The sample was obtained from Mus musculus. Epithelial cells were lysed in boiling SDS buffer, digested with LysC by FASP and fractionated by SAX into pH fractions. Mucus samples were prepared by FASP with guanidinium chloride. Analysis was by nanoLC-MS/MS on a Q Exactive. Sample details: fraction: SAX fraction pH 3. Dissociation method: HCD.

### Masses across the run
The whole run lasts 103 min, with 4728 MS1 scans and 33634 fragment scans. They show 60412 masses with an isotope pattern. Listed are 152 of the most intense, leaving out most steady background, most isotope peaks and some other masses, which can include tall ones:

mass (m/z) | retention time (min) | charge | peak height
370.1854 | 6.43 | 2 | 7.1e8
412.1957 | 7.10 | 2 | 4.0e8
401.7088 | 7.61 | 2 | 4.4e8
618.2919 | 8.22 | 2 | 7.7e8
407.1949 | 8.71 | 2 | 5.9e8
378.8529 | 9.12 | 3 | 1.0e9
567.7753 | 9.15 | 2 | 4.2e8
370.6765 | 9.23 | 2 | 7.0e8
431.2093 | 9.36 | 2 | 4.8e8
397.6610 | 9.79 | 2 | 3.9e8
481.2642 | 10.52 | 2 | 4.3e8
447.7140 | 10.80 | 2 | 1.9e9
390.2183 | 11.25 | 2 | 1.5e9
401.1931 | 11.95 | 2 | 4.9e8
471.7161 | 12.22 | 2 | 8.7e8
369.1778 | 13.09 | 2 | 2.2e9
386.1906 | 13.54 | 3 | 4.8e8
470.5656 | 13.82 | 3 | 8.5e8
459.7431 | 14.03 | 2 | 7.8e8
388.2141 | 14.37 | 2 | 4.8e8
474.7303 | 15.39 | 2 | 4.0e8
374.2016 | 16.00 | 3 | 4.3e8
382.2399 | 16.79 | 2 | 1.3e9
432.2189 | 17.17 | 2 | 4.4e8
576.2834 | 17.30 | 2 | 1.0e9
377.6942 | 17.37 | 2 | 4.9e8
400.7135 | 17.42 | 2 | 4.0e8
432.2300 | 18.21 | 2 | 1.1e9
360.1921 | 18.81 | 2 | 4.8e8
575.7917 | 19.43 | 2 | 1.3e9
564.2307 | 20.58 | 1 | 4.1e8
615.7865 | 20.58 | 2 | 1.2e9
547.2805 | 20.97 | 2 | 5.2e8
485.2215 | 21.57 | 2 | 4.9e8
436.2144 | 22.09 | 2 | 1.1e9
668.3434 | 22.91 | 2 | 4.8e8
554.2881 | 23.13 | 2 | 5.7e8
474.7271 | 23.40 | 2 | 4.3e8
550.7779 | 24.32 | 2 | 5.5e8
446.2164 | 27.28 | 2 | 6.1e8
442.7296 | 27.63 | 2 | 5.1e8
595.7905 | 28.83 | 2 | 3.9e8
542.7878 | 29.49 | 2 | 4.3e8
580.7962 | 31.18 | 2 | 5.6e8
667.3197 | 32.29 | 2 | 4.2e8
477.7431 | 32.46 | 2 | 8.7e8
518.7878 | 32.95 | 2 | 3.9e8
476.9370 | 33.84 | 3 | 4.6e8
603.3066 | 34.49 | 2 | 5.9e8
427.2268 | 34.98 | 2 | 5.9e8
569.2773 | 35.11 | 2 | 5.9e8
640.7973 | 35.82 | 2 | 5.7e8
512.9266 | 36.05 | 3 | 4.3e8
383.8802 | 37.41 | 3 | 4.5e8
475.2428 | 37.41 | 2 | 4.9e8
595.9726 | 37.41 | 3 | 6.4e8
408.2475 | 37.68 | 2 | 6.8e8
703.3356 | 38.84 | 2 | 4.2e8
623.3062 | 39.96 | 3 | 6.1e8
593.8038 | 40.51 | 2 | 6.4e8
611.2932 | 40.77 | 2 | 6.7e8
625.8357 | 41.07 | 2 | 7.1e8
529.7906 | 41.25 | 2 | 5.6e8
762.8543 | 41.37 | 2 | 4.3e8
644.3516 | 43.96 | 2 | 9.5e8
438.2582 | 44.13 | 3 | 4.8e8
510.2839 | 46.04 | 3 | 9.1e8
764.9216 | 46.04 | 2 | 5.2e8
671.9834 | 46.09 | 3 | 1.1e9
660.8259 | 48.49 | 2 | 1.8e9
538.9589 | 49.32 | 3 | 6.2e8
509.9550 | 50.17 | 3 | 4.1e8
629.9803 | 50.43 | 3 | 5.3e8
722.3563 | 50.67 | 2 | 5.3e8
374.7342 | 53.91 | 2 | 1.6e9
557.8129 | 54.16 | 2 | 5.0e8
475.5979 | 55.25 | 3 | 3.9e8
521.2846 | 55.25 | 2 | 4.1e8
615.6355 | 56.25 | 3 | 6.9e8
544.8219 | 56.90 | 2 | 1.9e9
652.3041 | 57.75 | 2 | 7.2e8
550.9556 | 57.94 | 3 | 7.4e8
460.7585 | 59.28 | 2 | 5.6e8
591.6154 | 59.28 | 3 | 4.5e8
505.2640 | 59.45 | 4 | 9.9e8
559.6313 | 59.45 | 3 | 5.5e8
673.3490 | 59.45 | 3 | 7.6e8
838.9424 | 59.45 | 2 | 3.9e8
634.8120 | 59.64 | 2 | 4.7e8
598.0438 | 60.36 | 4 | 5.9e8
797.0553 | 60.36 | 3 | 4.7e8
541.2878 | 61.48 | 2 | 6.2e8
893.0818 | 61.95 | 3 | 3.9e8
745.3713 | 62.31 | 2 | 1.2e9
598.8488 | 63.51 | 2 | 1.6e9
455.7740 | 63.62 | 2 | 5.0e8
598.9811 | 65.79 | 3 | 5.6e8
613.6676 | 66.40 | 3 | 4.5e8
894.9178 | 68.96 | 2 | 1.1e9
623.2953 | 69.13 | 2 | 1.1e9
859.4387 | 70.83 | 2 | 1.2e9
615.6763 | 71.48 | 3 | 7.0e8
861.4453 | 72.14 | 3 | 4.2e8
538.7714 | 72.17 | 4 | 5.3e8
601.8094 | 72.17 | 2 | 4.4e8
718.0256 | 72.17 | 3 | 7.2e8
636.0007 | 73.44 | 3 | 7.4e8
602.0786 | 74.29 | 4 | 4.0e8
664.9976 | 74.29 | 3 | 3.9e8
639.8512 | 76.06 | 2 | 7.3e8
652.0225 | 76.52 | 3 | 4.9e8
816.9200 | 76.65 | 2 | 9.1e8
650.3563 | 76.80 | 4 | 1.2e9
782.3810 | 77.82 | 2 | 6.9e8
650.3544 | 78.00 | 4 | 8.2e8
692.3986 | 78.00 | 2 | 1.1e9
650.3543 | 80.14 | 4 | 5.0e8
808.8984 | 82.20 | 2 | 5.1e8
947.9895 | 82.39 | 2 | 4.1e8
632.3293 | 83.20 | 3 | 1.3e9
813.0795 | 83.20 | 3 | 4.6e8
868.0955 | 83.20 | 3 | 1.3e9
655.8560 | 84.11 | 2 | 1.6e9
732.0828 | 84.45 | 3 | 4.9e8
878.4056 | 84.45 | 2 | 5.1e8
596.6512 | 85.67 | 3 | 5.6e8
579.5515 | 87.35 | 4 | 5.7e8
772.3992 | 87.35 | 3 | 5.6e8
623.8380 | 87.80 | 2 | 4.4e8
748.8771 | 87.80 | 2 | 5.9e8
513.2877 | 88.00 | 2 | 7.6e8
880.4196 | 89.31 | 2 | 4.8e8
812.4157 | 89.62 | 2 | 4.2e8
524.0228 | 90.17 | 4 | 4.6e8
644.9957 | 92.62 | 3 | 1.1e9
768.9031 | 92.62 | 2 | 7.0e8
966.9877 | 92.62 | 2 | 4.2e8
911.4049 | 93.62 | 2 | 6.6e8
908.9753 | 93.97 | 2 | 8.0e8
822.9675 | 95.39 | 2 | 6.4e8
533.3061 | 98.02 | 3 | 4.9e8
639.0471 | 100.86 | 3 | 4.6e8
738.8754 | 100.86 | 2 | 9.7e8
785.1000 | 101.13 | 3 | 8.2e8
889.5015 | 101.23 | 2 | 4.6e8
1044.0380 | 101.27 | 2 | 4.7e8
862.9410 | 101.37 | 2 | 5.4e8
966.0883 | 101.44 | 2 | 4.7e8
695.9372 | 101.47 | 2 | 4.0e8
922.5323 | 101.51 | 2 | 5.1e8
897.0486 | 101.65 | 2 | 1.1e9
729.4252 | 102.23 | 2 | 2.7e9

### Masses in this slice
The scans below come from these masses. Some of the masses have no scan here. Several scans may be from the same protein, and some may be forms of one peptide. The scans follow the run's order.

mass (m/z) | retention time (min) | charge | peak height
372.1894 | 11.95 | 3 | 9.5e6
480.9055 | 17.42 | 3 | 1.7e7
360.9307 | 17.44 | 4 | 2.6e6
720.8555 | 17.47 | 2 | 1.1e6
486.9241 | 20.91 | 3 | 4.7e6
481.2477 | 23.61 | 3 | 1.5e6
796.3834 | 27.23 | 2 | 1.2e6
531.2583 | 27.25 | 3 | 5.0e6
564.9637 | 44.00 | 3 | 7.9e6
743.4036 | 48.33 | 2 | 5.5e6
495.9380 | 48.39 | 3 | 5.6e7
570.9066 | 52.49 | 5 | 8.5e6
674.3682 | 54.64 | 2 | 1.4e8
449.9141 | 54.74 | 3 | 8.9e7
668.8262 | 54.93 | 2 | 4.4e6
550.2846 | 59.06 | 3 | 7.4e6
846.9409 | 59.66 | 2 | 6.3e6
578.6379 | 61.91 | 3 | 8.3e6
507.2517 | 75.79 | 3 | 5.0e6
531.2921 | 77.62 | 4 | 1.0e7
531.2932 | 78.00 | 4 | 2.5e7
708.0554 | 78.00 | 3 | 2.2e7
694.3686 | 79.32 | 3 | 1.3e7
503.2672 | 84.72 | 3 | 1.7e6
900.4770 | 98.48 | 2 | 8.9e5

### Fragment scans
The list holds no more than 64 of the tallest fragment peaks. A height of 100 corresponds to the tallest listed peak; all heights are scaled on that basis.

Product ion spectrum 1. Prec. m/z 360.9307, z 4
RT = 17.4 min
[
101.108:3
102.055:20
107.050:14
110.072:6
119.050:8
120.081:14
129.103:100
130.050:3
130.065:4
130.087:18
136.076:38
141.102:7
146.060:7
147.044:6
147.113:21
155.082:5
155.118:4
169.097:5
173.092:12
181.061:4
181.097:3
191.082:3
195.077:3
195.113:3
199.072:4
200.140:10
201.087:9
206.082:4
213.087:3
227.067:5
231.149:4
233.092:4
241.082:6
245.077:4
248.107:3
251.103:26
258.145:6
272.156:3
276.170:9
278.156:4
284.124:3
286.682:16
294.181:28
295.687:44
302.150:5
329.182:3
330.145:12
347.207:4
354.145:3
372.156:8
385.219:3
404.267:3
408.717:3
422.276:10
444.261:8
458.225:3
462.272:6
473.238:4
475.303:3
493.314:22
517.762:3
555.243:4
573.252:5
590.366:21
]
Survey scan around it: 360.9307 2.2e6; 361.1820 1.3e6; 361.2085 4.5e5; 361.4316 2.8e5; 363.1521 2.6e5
Marked peaks:
K immonium 101.108
E immonium 102.055
F immonium 120.081
y1-H2O 129.103
y1-NH3 130.087
Y immonium 136.076
y1 147.113
a2 251.103
y2-H2O 276.170
DPA internal 284.124
y2 294.181
y5++ 295.687
KAE internal 329.182
AKF internal 347.207
y3-H2O 404.267
y7-H2O++ 408.717
y3 422.276
PAKF internal 444.261
KAEE internal 458.225
y8-H2O++ 473.238
y4-H2O 475.303
y4 493.314
y9++ 517.762
y5 590.366
Possible identities:
1. DYKAEEDPAKFK - very strong, 99%
Protein: Phosphatidylinositol transfer protein alpha isoform (Pitpna, P53810)

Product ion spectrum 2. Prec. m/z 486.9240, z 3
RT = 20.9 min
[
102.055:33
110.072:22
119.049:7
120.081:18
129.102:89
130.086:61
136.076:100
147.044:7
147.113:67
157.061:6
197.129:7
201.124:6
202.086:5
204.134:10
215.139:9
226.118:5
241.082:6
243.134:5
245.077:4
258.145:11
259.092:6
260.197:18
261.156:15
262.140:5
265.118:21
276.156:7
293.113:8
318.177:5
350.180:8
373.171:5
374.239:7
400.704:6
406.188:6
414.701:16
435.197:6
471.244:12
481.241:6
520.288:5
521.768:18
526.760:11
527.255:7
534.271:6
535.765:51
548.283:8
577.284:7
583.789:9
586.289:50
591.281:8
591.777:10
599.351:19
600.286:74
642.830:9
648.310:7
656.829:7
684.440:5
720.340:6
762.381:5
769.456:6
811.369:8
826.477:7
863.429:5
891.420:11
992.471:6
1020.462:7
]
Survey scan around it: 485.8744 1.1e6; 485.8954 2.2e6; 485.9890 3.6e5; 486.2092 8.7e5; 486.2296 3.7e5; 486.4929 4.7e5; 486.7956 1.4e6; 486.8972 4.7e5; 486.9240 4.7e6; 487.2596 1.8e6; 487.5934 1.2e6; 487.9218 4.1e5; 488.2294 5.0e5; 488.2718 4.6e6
Marked peaks:
E immonium 102.055
y1-H2O 129.102
y1-NH3 130.086
y1 147.113
y2 260.197
b5++ 350.180
b6-NH3++ 406.188
b6++ 414.701
b7++ 471.244
b8-H2O++ 526.760
b8-NH3++ 527.255
b8++ 535.765
b9-H2O++ 591.281
b9-NH3++ 591.777
b9++ 600.286
b10-NH3++ 648.310
b10++ 656.829
b6-NH3 811.369
Possible identities:
1. QRREEELEELK - very strong, 99%
Protein: PSME3-interacting protein (Psme3ip1, Q91WE2)

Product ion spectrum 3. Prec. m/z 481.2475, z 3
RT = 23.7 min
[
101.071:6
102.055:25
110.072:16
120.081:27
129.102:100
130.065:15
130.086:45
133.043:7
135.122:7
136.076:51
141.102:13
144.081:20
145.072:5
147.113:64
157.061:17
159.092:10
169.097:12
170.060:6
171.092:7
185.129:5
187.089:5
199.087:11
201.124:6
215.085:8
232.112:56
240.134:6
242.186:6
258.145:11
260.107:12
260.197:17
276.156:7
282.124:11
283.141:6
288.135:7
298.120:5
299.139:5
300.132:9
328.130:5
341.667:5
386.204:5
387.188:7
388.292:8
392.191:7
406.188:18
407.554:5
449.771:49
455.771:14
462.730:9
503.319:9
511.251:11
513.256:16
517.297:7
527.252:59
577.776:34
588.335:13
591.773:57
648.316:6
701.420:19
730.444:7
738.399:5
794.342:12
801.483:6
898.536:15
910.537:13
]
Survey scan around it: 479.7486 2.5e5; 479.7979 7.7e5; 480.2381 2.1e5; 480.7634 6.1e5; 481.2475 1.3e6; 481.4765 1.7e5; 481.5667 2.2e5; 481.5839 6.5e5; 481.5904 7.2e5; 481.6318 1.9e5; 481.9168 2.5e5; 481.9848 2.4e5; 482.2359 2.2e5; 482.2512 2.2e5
Compared with scan 2, this peptide measures about 17.03 Da lighter. Recurring here: that scan's y1 and y2. Moved by the same mass, divided by the ion's charge: scan 2's b5++ to 341.667, b6++ to 406.188, b7++ to 462.730, b8++ to 527.252, b9++ to 591.773.
Marked peaks:
Q immonium 101.071
E immonium 102.055
y1-H2O 129.102
y1-NH3 130.086
y1 147.113
y2-H2O 242.186
y2 260.197
b5++ 341.667
b6++ 406.188
b7++ 462.730
b8++ 527.252
b9++ 591.773
b10++ 648.316
b6-NH3 794.342
Possible identities:
1. [Gln->pyro-Glu]-QRREEELEELK - very strong, 99%
Protein: PSME3-interacting protein (Psme3ip1, Q91WE2)

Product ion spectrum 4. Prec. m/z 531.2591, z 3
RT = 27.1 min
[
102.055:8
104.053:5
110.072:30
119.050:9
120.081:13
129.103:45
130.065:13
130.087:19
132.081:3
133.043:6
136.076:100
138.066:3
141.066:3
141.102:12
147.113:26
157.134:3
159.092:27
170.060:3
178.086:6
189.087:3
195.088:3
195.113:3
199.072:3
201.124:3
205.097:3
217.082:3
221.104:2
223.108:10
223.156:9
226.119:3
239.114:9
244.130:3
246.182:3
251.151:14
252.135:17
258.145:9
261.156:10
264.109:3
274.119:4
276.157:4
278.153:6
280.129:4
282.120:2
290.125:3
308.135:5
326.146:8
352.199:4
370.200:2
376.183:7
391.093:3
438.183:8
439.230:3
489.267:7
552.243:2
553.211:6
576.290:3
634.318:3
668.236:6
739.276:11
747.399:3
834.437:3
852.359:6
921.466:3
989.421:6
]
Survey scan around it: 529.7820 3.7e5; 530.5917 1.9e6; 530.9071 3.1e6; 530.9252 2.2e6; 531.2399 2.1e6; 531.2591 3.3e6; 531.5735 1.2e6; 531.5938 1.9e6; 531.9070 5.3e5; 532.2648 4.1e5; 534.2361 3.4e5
Marked peaks:
E immonium 102.055
y1-H2O 129.103
y1-NH3 130.087
y1 147.113
W immonium 159.092
y2-NH3 244.130
y2 261.156
y3 376.183
y4 489.267
Possible identities:
1. KIESEESNWIDNK - strong, 90%
Protein: Phosphatidylinositol 4-kinase type 2-beta (Pi4k2b, Q8CBQ5)
Apparently also in the isolation window: YSTHLHLADDC[Carbamidomethyl]MK/3 at m/z 530.91, with y2 278.153, y3 438.183, y4 553.211, y5 668.236, y6 739.276, y7 852.359, y8 989.421

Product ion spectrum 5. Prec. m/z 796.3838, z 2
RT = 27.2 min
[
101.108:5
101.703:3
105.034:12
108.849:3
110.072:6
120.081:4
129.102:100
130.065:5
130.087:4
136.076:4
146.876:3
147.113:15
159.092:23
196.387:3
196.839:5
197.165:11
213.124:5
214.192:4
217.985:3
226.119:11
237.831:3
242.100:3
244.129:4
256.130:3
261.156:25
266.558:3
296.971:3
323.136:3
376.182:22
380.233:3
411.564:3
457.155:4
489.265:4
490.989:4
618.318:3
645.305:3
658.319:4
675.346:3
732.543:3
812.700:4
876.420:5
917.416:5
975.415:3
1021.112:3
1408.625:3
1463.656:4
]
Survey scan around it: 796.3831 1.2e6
Same neutral mass as scan 4, in a different charge state and at about the same time. The peaks in common include scan 4's y1, y2, y3 and y4.
Marked peaks:
a1 101.108
y1-H2O 129.102
y1-NH3 130.087
y1 147.113
W immonium 159.092
a2 214.192
y2-NH3 244.129
y2 261.156
y3 376.182
y4 489.265
y5-NH3 658.319
y5 675.346
y7 876.420
b8 917.416
y12 1463.656
Possible identities:
1. KIESEESNWIDNK - very strong, 99%
Protein: Phosphatidylinositol 4-kinase type 2-beta (Pi4k2b, Q8CBQ5)

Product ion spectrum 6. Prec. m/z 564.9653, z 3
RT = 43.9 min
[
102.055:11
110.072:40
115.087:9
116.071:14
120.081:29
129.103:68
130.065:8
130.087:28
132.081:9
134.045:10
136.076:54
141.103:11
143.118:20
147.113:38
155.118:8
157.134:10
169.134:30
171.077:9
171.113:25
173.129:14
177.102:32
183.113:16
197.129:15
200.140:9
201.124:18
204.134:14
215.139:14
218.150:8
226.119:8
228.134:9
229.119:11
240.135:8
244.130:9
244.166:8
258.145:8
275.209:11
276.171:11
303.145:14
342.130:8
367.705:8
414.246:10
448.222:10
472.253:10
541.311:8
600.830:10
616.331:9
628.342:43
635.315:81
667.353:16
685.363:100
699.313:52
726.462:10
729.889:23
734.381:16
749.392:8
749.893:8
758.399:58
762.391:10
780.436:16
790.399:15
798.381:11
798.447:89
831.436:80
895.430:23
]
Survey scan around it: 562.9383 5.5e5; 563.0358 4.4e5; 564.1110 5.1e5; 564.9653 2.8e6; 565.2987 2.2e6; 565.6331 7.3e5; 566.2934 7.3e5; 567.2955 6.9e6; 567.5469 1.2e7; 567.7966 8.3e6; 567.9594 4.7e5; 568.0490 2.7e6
Marked peaks:
y1 134.045
Y immonium 136.076
a2 143.118
b2 171.113
b3-H2O 240.135
b3 258.145
GSLR internal 414.246
y7++ 448.222
y4-CH4SO 472.253
y5-CH4SO 635.315
y5 699.313
y6-CH4SO 734.381
y14-CH4SO++ 758.399
y14++ 790.399
y6 798.381
b8 798.447
y7-CH4SO 831.436
y7 895.430
Possible identities:
1. LGSLRVGDPVYRM[Oxidation]VD - very strong, 99%
Protein: Mitochondrial amidoxime reducing component 2 (Mtarc2, Q922Q1)

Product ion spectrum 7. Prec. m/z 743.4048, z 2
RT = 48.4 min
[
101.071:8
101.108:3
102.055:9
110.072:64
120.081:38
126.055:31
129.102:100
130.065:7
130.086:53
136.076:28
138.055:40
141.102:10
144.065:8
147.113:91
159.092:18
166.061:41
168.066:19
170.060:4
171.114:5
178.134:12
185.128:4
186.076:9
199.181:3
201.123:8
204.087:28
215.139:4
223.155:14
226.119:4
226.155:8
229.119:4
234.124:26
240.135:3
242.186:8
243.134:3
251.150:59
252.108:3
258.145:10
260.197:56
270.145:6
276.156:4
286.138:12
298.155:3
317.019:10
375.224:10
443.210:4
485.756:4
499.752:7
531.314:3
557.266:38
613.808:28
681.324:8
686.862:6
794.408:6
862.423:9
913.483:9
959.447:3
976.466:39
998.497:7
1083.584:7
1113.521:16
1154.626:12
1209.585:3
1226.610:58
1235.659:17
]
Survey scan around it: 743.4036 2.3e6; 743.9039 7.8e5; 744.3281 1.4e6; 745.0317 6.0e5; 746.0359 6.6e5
Marked peaks:
K immonium 101.108
H immonium 110.072
F immonium 120.081
y1-H2O 129.102
y1-NH3 130.086
y1 147.113
GL internal 171.114
LD-CO internal 201.123
a2 223.155
LD internal 229.119
y2-H2O 242.186
b2 251.150
HN internal 252.108
y2 260.197
GLD internal 286.138
y3 375.224
b8++ 499.752
b10++ 613.808
b5 681.324
y11++ 686.862
b6 794.408
b8 998.497
b10-NH3 1209.585
b10 1226.610
y10 1235.659
Possible identities:
1. IHNC[Carbamidomethyl]RLFGLDIK - very strong, 99%
Protein: Mitochondrial amidoxime reducing component 2 (Mtarc2, Q922Q1)

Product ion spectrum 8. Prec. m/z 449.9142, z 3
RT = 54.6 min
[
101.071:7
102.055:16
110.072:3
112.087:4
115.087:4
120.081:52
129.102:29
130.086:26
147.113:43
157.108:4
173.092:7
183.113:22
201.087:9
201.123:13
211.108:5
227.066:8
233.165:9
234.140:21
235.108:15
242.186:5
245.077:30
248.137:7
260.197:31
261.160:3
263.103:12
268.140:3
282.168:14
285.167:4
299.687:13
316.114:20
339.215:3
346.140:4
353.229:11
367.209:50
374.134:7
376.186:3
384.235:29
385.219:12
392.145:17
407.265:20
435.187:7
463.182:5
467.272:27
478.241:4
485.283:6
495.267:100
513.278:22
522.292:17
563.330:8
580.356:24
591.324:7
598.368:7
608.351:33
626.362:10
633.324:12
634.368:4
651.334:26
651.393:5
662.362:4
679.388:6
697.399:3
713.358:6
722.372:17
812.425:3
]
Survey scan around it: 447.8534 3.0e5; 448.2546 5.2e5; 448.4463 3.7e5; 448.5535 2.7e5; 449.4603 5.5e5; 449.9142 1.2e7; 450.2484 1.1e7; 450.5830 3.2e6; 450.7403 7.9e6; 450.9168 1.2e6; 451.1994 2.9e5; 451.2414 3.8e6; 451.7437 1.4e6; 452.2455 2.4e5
Marked peaks:
Q immonium 101.071
a1 102.055
R-NH3 immonium 112.087
F immonium 120.081
y1-H2O 129.102
y1-NH3 130.086
y1 147.113
AE-CO internal 173.092
AE internal 201.087
a2 201.123
b2-H2O 211.108
ED-H2O internal 227.066
FL-CO internal 233.165
DF-CO internal 235.108
y2-H2O 242.186
ED internal 245.077
b4-H2O++ 248.137
y2 260.197
FL internal 261.160
DF internal 263.103
RQ internal 285.167
AED internal 316.114
b3-H2O 367.209
EDF-H2O internal 374.134
DFL internal 376.186
VRQ internal 384.235
b3 385.219
EDF internal 392.145
y3 407.265
AEDF internal 463.182
a4 485.283
b4-H2O 495.267
b4 513.278
y4 522.292
a5 598.368
b5-H2O 608.351
b5 626.362
y5-H2O 633.324
y5 651.334
b6-H2O 679.388
b6 697.399
y6 722.372
Possible identities:
1. EVRQLAEDFLK - very strong, 99%
Protein: Probable ATP-dependent RNA helicase DDX5 (Ddx5, Q61656)

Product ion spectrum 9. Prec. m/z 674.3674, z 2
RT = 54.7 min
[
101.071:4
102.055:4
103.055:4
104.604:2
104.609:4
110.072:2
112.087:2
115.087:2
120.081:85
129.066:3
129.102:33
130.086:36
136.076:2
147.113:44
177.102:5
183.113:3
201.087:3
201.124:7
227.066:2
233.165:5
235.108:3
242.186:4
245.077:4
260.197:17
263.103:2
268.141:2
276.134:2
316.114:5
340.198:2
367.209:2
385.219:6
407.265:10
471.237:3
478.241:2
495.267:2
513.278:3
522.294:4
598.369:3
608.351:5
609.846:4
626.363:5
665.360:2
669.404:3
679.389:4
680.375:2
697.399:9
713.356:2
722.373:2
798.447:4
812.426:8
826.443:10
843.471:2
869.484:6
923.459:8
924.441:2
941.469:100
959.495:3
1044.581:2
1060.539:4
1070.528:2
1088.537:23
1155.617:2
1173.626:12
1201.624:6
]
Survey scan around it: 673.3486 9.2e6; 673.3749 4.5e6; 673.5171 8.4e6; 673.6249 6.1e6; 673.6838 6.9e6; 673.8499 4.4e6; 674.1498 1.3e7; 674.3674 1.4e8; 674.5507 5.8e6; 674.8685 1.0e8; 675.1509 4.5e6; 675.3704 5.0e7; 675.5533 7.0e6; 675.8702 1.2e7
Same neutral mass as scan 8, at another charge and at about the same time. Shared peaks include that scan's b4, b5, b6, y1, y2, y3, y4 and y6.
Marked peaks:
Q immonium 101.071
a1 102.055
R-NH3 immonium 112.087
F immonium 120.081
y1-H2O 129.102
y1-NH3 130.086
y1 147.113
AE internal 201.087
a2 201.124
ED-H2O internal 227.066
DF-CO internal 235.108
y2-H2O 242.186
ED internal 245.077
y2 260.197
DF internal 263.103
AED internal 316.114
b6-H2O++ 340.198
b3-H2O 367.209
b3 385.219
y3 407.265
b8++ 471.237
b4-H2O 495.267
b4 513.278
y4 522.294
a5 598.369
b5-H2O 608.351
y10++ 609.846
b5 626.363
prec-H2O++ 665.360
a6 669.404
b6-H2O 679.389
b6-NH3 680.375
b6 697.399
y6 722.373
a7 798.447
b7 826.443
b8-H2O 923.459
b8-NH3 924.441
b8 941.469
a9 1060.539
b9-H2O 1070.528
b9 1088.537
a10 1173.626
b10 1201.624
Possible identities:
1. EVRQLAEDFLK - very strong, 99%
Protein: Probable ATP-dependent RNA helicase DDX5 (Ddx5, Q61656)

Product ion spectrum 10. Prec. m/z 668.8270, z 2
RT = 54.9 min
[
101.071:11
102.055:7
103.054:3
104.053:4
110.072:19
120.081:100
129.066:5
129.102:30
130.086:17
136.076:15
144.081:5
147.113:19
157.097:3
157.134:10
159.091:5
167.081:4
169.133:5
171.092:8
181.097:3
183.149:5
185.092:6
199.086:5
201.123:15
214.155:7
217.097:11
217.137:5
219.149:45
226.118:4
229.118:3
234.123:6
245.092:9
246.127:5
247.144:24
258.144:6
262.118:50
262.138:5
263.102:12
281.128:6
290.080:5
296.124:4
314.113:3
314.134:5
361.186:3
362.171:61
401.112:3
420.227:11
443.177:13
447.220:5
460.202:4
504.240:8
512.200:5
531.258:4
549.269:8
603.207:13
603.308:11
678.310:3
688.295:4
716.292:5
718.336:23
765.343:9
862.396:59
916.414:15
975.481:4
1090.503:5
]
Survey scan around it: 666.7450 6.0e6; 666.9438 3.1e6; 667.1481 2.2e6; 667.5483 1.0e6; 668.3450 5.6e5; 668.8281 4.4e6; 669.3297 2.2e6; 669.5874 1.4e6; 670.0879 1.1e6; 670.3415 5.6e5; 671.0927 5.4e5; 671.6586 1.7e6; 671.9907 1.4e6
Marked peaks:
E immonium 102.055
F immonium 120.081
y1-H2O 129.102
y1-NH3 130.086
y1 147.113
PS-CO internal 157.097
PS-H2O internal 167.081
PS internal 185.092
DI-CO internal 201.123
a2 219.149
DI internal 229.118
b2 247.144
FD internal 263.102
EC[Carbamidomethyl] internal 290.080
PSE-H2O internal 296.124
PSE internal 314.134
b3 362.171
y3 420.227
PSEE internal 443.177
y4-H2O 531.258
y4 549.269
PSEEC[Carbamidomethyl] internal 603.207
y5 678.310
PSEEC[Carbamidomethyl]I internal 716.292
y6 765.343
y7 862.396
y8 975.481
y9 1090.503
Possible identities:
1. VFDIPSEEC[Carbamidomethyl]IK - very strong, 99%
Protein: Translation factor Guf1, mitochondrial (Guf1, Q8C3X4)

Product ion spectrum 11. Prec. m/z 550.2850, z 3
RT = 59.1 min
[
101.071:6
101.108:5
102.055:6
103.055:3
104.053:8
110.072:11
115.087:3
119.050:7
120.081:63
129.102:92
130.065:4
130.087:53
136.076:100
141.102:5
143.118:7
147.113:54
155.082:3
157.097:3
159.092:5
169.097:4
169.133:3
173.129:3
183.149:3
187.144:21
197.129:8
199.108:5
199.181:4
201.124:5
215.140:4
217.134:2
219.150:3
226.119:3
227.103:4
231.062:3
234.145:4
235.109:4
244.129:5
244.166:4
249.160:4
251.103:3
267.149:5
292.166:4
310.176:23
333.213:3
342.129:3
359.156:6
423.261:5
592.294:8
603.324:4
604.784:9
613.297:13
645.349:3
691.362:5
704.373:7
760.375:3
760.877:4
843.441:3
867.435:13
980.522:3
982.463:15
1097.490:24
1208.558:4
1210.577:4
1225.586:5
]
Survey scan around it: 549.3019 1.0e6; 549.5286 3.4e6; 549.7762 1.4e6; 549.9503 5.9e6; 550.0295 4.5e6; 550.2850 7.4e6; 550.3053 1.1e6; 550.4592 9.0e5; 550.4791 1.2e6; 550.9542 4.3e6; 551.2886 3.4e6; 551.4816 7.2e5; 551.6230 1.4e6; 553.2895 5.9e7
Marked peaks:
a1 101.108
F immonium 120.081
y1-H2O 129.102
y1-NH3 130.087
Y immonium 136.076
y1 147.113
b2-H2O 226.119
b2-NH3 227.103
DD internal 231.062
b2 244.129
y2-H2O 292.166
y2 310.176
b3-NH3 342.129
b3 359.156
y3 423.261
b10-NH3++ 604.784
b10++ 613.297
y10++ 645.349
y12++ 760.375
y12++ isotope 760.877
b10-NH3 1208.558
b10 1225.586
Possible identities:
1. KDDYTARLFDIYK as its M+1 isotope - very strong, 99%
Protein: Glutathione synthetase (Gss, P51855)

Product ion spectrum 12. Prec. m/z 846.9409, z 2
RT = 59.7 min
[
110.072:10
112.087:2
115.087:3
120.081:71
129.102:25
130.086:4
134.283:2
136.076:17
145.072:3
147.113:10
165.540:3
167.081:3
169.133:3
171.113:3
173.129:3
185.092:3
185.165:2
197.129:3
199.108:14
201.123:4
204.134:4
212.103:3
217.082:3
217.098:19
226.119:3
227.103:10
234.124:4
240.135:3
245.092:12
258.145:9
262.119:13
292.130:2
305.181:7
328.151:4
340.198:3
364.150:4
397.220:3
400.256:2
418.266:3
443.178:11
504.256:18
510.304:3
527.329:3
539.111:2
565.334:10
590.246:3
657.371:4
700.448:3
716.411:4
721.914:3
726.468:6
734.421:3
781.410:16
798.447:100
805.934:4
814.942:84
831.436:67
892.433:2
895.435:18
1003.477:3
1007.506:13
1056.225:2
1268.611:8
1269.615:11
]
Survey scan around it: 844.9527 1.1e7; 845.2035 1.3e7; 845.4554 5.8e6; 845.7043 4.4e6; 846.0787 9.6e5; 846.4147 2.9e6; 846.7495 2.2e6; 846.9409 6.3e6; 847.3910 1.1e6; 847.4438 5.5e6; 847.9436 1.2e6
Same neutral mass as scan 6, at another charge, but 16 min later. Recurring here: that scan's b2, b3, b8 and y7.
Marked peaks:
R-NH3 immonium 112.087
Y immonium 136.076
b2 171.113
b3-H2O 240.135
b3 258.145
b5-NH3 510.304
b5 527.329
b12++ 657.371
b8 798.447
prec-CH4SO++ 814.942
y7-CH4SO 831.436
y7 895.435
Possible identities:
1. LGSLRVGDPVYRM[Oxidation]VD - strong, 90%
Protein: Mitochondrial amidoxime reducing component 2 (Mtarc2, Q922Q1)

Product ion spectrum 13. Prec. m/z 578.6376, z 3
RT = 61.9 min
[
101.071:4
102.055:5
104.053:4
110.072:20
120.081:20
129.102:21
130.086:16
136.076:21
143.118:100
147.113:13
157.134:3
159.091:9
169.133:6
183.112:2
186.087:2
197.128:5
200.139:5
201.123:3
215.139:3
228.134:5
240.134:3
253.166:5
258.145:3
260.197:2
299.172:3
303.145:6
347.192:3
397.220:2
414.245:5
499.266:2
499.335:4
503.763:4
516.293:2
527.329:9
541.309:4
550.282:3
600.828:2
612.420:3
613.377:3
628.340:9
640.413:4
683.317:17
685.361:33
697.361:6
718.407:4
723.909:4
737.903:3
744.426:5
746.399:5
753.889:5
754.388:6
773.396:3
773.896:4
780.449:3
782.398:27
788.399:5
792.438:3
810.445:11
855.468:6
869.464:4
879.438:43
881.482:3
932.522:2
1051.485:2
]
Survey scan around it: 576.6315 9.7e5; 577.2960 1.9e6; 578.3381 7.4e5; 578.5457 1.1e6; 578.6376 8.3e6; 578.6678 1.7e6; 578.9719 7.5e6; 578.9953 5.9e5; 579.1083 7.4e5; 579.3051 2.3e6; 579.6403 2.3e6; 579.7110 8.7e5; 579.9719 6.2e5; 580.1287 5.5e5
Marked peaks:
M immonium 104.053
Y immonium 136.076
a1 143.118
PV-CO internal 169.133
SL-H2O internal 183.112
PV internal 197.128
a2 200.139
SL internal 201.123
b2 228.134
GSL-H2O internal 240.134
GSL internal 258.145
GSLR internal 414.245
PVYR internal 516.293
VYRM internal 550.282
y5 683.317
PVYRMV internal 746.399
y13++ 753.889
y13++ isotope 754.388
y14-H2O++ 773.396
y14-H2O++ isotope 773.896
b8 855.468
y7 879.438
y9 1051.485
Possible identities:
1. [Carbamidomethyl]-LGSLRVGDPVYRMVD - very weak, 35%
2. something unlisted - moderate, 65%
Protein: Mitochondrial amidoxime reducing component 2 (Mtarc2, Q922Q1), if the peptide is right

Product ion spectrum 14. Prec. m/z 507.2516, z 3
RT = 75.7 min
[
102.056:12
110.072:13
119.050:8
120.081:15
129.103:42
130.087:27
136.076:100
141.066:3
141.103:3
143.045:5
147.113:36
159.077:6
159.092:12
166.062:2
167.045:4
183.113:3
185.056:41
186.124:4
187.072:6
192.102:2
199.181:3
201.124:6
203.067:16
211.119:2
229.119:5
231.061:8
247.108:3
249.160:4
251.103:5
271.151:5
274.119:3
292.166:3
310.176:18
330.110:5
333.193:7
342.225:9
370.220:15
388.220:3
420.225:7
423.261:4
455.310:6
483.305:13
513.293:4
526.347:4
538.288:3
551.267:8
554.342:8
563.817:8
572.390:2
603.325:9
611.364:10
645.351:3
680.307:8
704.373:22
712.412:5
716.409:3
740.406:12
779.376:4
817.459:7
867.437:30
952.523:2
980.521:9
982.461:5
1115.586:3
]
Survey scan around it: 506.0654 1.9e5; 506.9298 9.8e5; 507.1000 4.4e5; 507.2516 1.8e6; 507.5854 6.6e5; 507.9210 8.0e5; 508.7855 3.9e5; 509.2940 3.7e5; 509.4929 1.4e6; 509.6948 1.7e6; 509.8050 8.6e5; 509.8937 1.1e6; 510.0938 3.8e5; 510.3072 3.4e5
Marked peaks:
F immonium 120.081
y1-H2O 129.103
y1-NH3 130.087
Y immonium 136.076
y1 147.113
a2 203.067
b2 231.061
y2-H2O 292.166
y2 310.176
y3 423.261
y8++ 513.293
y4 538.288
y9++ 563.817
y10++ 645.351
b8 982.461
Possible identities:
1. DDYTARLFDIYK - very strong, 99%
Protein: Glutathione synthetase (Gss, P51855)
Apparently also in the isolation window: RNVLAGEVEMSWK/3 at m/z 506.93, with b2 271.151, y2 333.193, b3 370.220, y3 420.225, b4 483.305, y4 551.267, b5 554.342, b6 611.364, y5 680.307, b7 740.406, y6 779.376

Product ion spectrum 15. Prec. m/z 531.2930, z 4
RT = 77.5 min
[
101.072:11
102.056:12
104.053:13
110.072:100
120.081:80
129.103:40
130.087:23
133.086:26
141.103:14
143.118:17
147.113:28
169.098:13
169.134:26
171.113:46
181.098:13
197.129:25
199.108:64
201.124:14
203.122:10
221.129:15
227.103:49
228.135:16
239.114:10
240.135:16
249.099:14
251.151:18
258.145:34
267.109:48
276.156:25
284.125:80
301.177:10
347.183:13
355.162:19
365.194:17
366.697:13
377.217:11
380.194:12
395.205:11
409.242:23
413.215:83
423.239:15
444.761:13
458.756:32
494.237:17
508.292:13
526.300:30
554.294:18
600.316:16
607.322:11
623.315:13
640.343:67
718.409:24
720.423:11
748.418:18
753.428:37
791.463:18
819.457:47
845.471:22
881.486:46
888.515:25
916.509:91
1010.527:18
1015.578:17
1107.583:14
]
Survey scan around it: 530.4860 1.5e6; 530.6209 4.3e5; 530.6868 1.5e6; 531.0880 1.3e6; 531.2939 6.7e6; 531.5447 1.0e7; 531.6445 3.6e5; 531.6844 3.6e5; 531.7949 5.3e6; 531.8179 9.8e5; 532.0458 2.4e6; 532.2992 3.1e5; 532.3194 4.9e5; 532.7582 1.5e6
Marked peaks:
E immonium 102.056
M immonium 104.053
H immonium 110.072
F immonium 120.081
y1-H2O 129.103
y1-NH3 130.087
AP-CO internal 141.103
y1 147.113
AP internal 169.098
a2 169.134
PT-CO internal 171.113
PT-H2O internal 181.098
b2 197.129
PT internal 199.108
PE internal 227.103
LN internal 228.135
HE-CO internal 239.114
HE-H2O internal 249.099
IH internal 251.151
y2-H2O 258.145
HE internal 267.109
y2 276.156
PEG internal 284.125
APEG internal 355.162
NIH internal 365.194
y6++ 377.217
IHE internal 380.194
y3-H2O 395.205
y3 413.215
NIHE internal 494.237
b9++ 508.292
y4 526.300
y10++ 554.294
y5-NH3 623.315
y5 640.343
y6 753.428
y8 881.486
y9 1010.527
b9 1015.578
y10 1107.583
Possible identities:
1. VPTFVRMLAPEGALNIHEK - very strong, 99%
Protein: Phosphatidylinositol transfer protein alpha isoform (Pitpna, P53810)

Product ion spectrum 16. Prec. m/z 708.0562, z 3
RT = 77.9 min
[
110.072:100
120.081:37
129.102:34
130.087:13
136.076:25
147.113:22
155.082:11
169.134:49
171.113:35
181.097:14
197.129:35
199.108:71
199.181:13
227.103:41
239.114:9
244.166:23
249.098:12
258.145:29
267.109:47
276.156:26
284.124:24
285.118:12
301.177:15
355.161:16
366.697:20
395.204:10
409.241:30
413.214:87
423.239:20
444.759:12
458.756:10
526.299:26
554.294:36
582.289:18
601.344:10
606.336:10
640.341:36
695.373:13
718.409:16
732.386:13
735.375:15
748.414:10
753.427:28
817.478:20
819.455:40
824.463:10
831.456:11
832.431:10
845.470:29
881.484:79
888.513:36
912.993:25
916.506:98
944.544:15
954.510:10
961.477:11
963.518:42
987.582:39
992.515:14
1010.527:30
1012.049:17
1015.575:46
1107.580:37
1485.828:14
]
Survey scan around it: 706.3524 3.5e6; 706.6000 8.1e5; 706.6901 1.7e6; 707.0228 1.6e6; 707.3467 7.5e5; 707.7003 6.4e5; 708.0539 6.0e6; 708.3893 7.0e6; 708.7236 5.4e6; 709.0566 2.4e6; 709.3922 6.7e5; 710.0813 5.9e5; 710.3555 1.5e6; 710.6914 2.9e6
The same neutral mass as scan 15, in a different charge state and at about the same time. The peaks in common include scan 15's y3, y4, y5, y6, y8, y9, y10 and y10++.
Marked peaks:
H immonium 110.072
F immonium 120.081
y1-H2O 129.102
y1-NH3 130.087
y1 147.113
a2 169.134
PT-CO internal 171.113
PT-H2O internal 181.097
b2 197.129
PT internal 199.108
PE internal 227.103
HE-CO internal 239.114
HE-H2O internal 249.098
y2-H2O 258.145
HE internal 267.109
y2 276.156
PEG internal 284.124
APEG internal 355.161
y3-H2O 395.204
y3 413.214
y4 526.299
y10++ 554.294
PEGALN internal 582.289
PTFVR internal 601.344
y5 640.341
PTFVRM internal 732.386
y6 753.427
y7 824.463
b7 831.456
y8 881.484
y16++ 912.993
b8 944.544
y17-H2O++ 954.510
y17++ 963.518
a9 987.582
y9-H2O 992.515
y9 1010.527
y18++ 1012.049
b9 1015.575
y10 1107.580
Possible identities:
1. VPTFVRMLAPEGALNIHEK - very strong, 99%
Protein: Phosphatidylinositol transfer protein alpha isoform (Pitpna, P53810)

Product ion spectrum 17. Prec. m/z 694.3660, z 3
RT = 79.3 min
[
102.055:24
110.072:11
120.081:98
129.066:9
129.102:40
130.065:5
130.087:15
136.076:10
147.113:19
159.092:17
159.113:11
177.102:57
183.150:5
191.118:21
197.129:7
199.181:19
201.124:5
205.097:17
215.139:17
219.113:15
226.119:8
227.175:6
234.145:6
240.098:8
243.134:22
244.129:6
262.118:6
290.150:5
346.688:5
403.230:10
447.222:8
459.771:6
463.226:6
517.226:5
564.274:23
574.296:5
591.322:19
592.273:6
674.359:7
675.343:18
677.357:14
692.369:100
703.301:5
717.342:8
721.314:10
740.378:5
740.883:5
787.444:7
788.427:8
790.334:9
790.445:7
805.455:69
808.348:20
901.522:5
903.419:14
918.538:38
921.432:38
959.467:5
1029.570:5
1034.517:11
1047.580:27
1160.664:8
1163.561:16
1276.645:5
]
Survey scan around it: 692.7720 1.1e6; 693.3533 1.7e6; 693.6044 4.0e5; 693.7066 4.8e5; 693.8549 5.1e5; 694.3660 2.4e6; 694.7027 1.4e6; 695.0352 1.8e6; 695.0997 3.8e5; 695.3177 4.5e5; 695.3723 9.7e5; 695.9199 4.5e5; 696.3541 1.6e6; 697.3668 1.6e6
Marked peaks:
E immonium 102.055
F immonium 120.081
y1-H2O 129.102
y1-NH3 130.087
y1 147.113
a2 177.102
IT-H2O internal 197.129
IL-CO internal 199.181
SI internal 201.124
b2 205.097
IT internal 215.139
IL internal 227.175
LE internal 243.134
y2-NH3 244.129
b3 262.118
y6++ 346.688
y7++ 403.230
y8++ 459.771
a6 564.274
y5-NH3 574.296
y5 591.322
b6 592.273
y6-H2O 674.359
y6-NH3 675.343
y6 692.369
b7-H2O 703.301
b7 721.314
y7-H2O 787.444
y7-NH3 788.427
b8-H2O 790.334
y7 805.455
b8 808.348
b9-H2O 903.419
y8 918.538
b9 921.432
y9-H2O 1029.570
b10 1034.517
y9 1047.580
y10 1160.664
b11 1163.561
b12 1276.645
Possible identities:
1. GFGSDKESILELITSRSNK - very strong, 99%
Protein: Annexin A6 (Anxa6, P14824)

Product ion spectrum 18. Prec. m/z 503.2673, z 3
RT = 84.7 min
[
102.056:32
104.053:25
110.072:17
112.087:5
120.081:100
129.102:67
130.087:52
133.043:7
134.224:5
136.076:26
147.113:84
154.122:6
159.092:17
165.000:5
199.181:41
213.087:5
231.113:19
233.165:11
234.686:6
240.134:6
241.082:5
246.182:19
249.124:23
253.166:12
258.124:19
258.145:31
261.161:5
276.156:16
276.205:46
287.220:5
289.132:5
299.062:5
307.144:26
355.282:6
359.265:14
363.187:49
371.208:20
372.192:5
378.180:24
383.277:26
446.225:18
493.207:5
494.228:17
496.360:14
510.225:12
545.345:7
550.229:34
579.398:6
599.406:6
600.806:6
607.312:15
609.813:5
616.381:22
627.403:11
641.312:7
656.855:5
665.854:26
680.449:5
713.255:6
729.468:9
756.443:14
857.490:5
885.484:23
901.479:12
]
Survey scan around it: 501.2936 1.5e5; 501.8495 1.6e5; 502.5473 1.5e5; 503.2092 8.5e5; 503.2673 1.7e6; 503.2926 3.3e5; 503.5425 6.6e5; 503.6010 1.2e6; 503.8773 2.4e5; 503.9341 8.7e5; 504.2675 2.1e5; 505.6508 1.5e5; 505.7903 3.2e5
Marked peaks:
E immonium 102.056
M immonium 104.053
R-NH3 immonium 112.087
y1-H2O 129.102
y1-NH3 130.087
y1 147.113
a2 199.181
y2-H2O 258.145
y2 276.156
a3 355.282
y3 363.187
b3 383.277
y4-CH4SO 446.225
b4 496.360
y4 510.225
a5 599.406
b5 627.403
y10++ 641.312
b6 756.443
a7 857.490
b7 885.484
Possible identities:
1. LIRLMEEIM[Oxidation]SEK - moderate, 80%
2. LIRLM[Oxidation]EEIMSEK - very weak, 20%
The fragments leave the site open.
Protein: Probable ATP-dependent RNA helicase DDX5 (Ddx5, Q61656)
Apparently also in the isolation window: EFIAWLVK/2 at m/z 503.29, with y2 246.182, y3 359.265, y4 545.345, y5 616.381, y6 729.468

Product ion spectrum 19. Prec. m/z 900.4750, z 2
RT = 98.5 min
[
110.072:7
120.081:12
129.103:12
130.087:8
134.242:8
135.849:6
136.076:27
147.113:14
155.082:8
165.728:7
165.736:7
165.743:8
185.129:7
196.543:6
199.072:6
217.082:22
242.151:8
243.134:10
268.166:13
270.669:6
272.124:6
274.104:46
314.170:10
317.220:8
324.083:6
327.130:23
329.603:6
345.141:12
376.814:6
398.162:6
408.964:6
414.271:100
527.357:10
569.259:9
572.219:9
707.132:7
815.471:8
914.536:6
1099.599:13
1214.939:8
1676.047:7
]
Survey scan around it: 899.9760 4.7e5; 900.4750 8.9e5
Marked peaks: none
Possible identities: no confident match

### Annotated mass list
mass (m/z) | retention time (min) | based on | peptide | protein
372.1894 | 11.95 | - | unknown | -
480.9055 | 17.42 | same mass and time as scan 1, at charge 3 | DYKAEEDPAKFK | Pitpna
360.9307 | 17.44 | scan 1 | DYKAEEDPAKFK | Pitpna
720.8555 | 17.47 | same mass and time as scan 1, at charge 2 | DYKAEEDPAKFK | Pitpna
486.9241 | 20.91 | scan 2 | QRREEELEELK | Psme3ip1
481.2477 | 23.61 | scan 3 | [Gln->pyro-Glu]-QRREEELEELK | Psme3ip1
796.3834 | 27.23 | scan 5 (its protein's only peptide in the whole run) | KIESEESNWIDNK | Pi4k2b (rests on one peptide)
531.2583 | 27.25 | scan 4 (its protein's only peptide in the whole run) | KIESEESNWIDNK | Pi4k2b (rests on one peptide)
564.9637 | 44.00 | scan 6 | LGSLRVGDPVYRM[Oxidation]VD | Mtarc2
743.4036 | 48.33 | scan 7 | IHNC[Carbamidomethyl]RLFGLDIK | Mtarc2
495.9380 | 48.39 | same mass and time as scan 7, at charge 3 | IHNC[Carbamidomethyl]RLFGLDIK | Mtarc2
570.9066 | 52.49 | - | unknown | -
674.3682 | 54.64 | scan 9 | EVRQLAEDFLK | Ddx5
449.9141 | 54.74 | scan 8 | EVRQLAEDFLK | Ddx5
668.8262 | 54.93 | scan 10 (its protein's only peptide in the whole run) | VFDIPSEEC[Carbamidomethyl]IK | Guf1 (rests on one peptide)
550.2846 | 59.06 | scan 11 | KDDYTARLFDIYK as its M+1 isotope | Gss
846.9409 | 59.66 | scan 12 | LGSLRVGDPVYRM[Oxidation]VD | Mtarc2
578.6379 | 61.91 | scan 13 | [Carbamidomethyl]-LGSLRVGDPVYRMVD (only a guess) | Mtarc2, if the peptide is right
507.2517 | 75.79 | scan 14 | DDYTARLFDIYK | Gss
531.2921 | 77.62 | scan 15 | VPTFVRMLAPEGALNIHEK | Pitpna
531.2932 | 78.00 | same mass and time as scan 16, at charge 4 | VPTFVRMLAPEGALNIHEK | Pitpna
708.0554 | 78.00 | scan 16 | VPTFVRMLAPEGALNIHEK | Pitpna
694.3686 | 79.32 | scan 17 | GFGSDKESILELITSRSNK | Anxa6
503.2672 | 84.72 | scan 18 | LIRLMEEIM[Oxidation]SEK (site uncertain) | Ddx5
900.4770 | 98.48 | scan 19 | unknown | -

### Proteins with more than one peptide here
- Scans 1, 15 and 16: 2 peptides of Phosphatidylinositol transfer protein alpha isoform (Pitpna, P53810). These scans cover residues 69-87 and 154-165 of its 271 residues.
- Scans 6, 7 and 12: 2 peptides of Mitochondrial amidoxime reducing component 2 (Mtarc2, Q922Q1). These scans cover residues 145-156 and 324-338 of its 338 residues. Scan 13 may belong here too.
- Scans 8, 9 and 18: 2 peptides of Probable ATP-dependent RNA helicase DDX5 (Ddx5, Q61656). These scans cover residues 285-295 and 329-340 of its 614 residues.
- Scans 11 and 14: 2 peptides of Glutathione synthetase (Gss, P51855). These scans cover residues 96-108 of its 474 residues.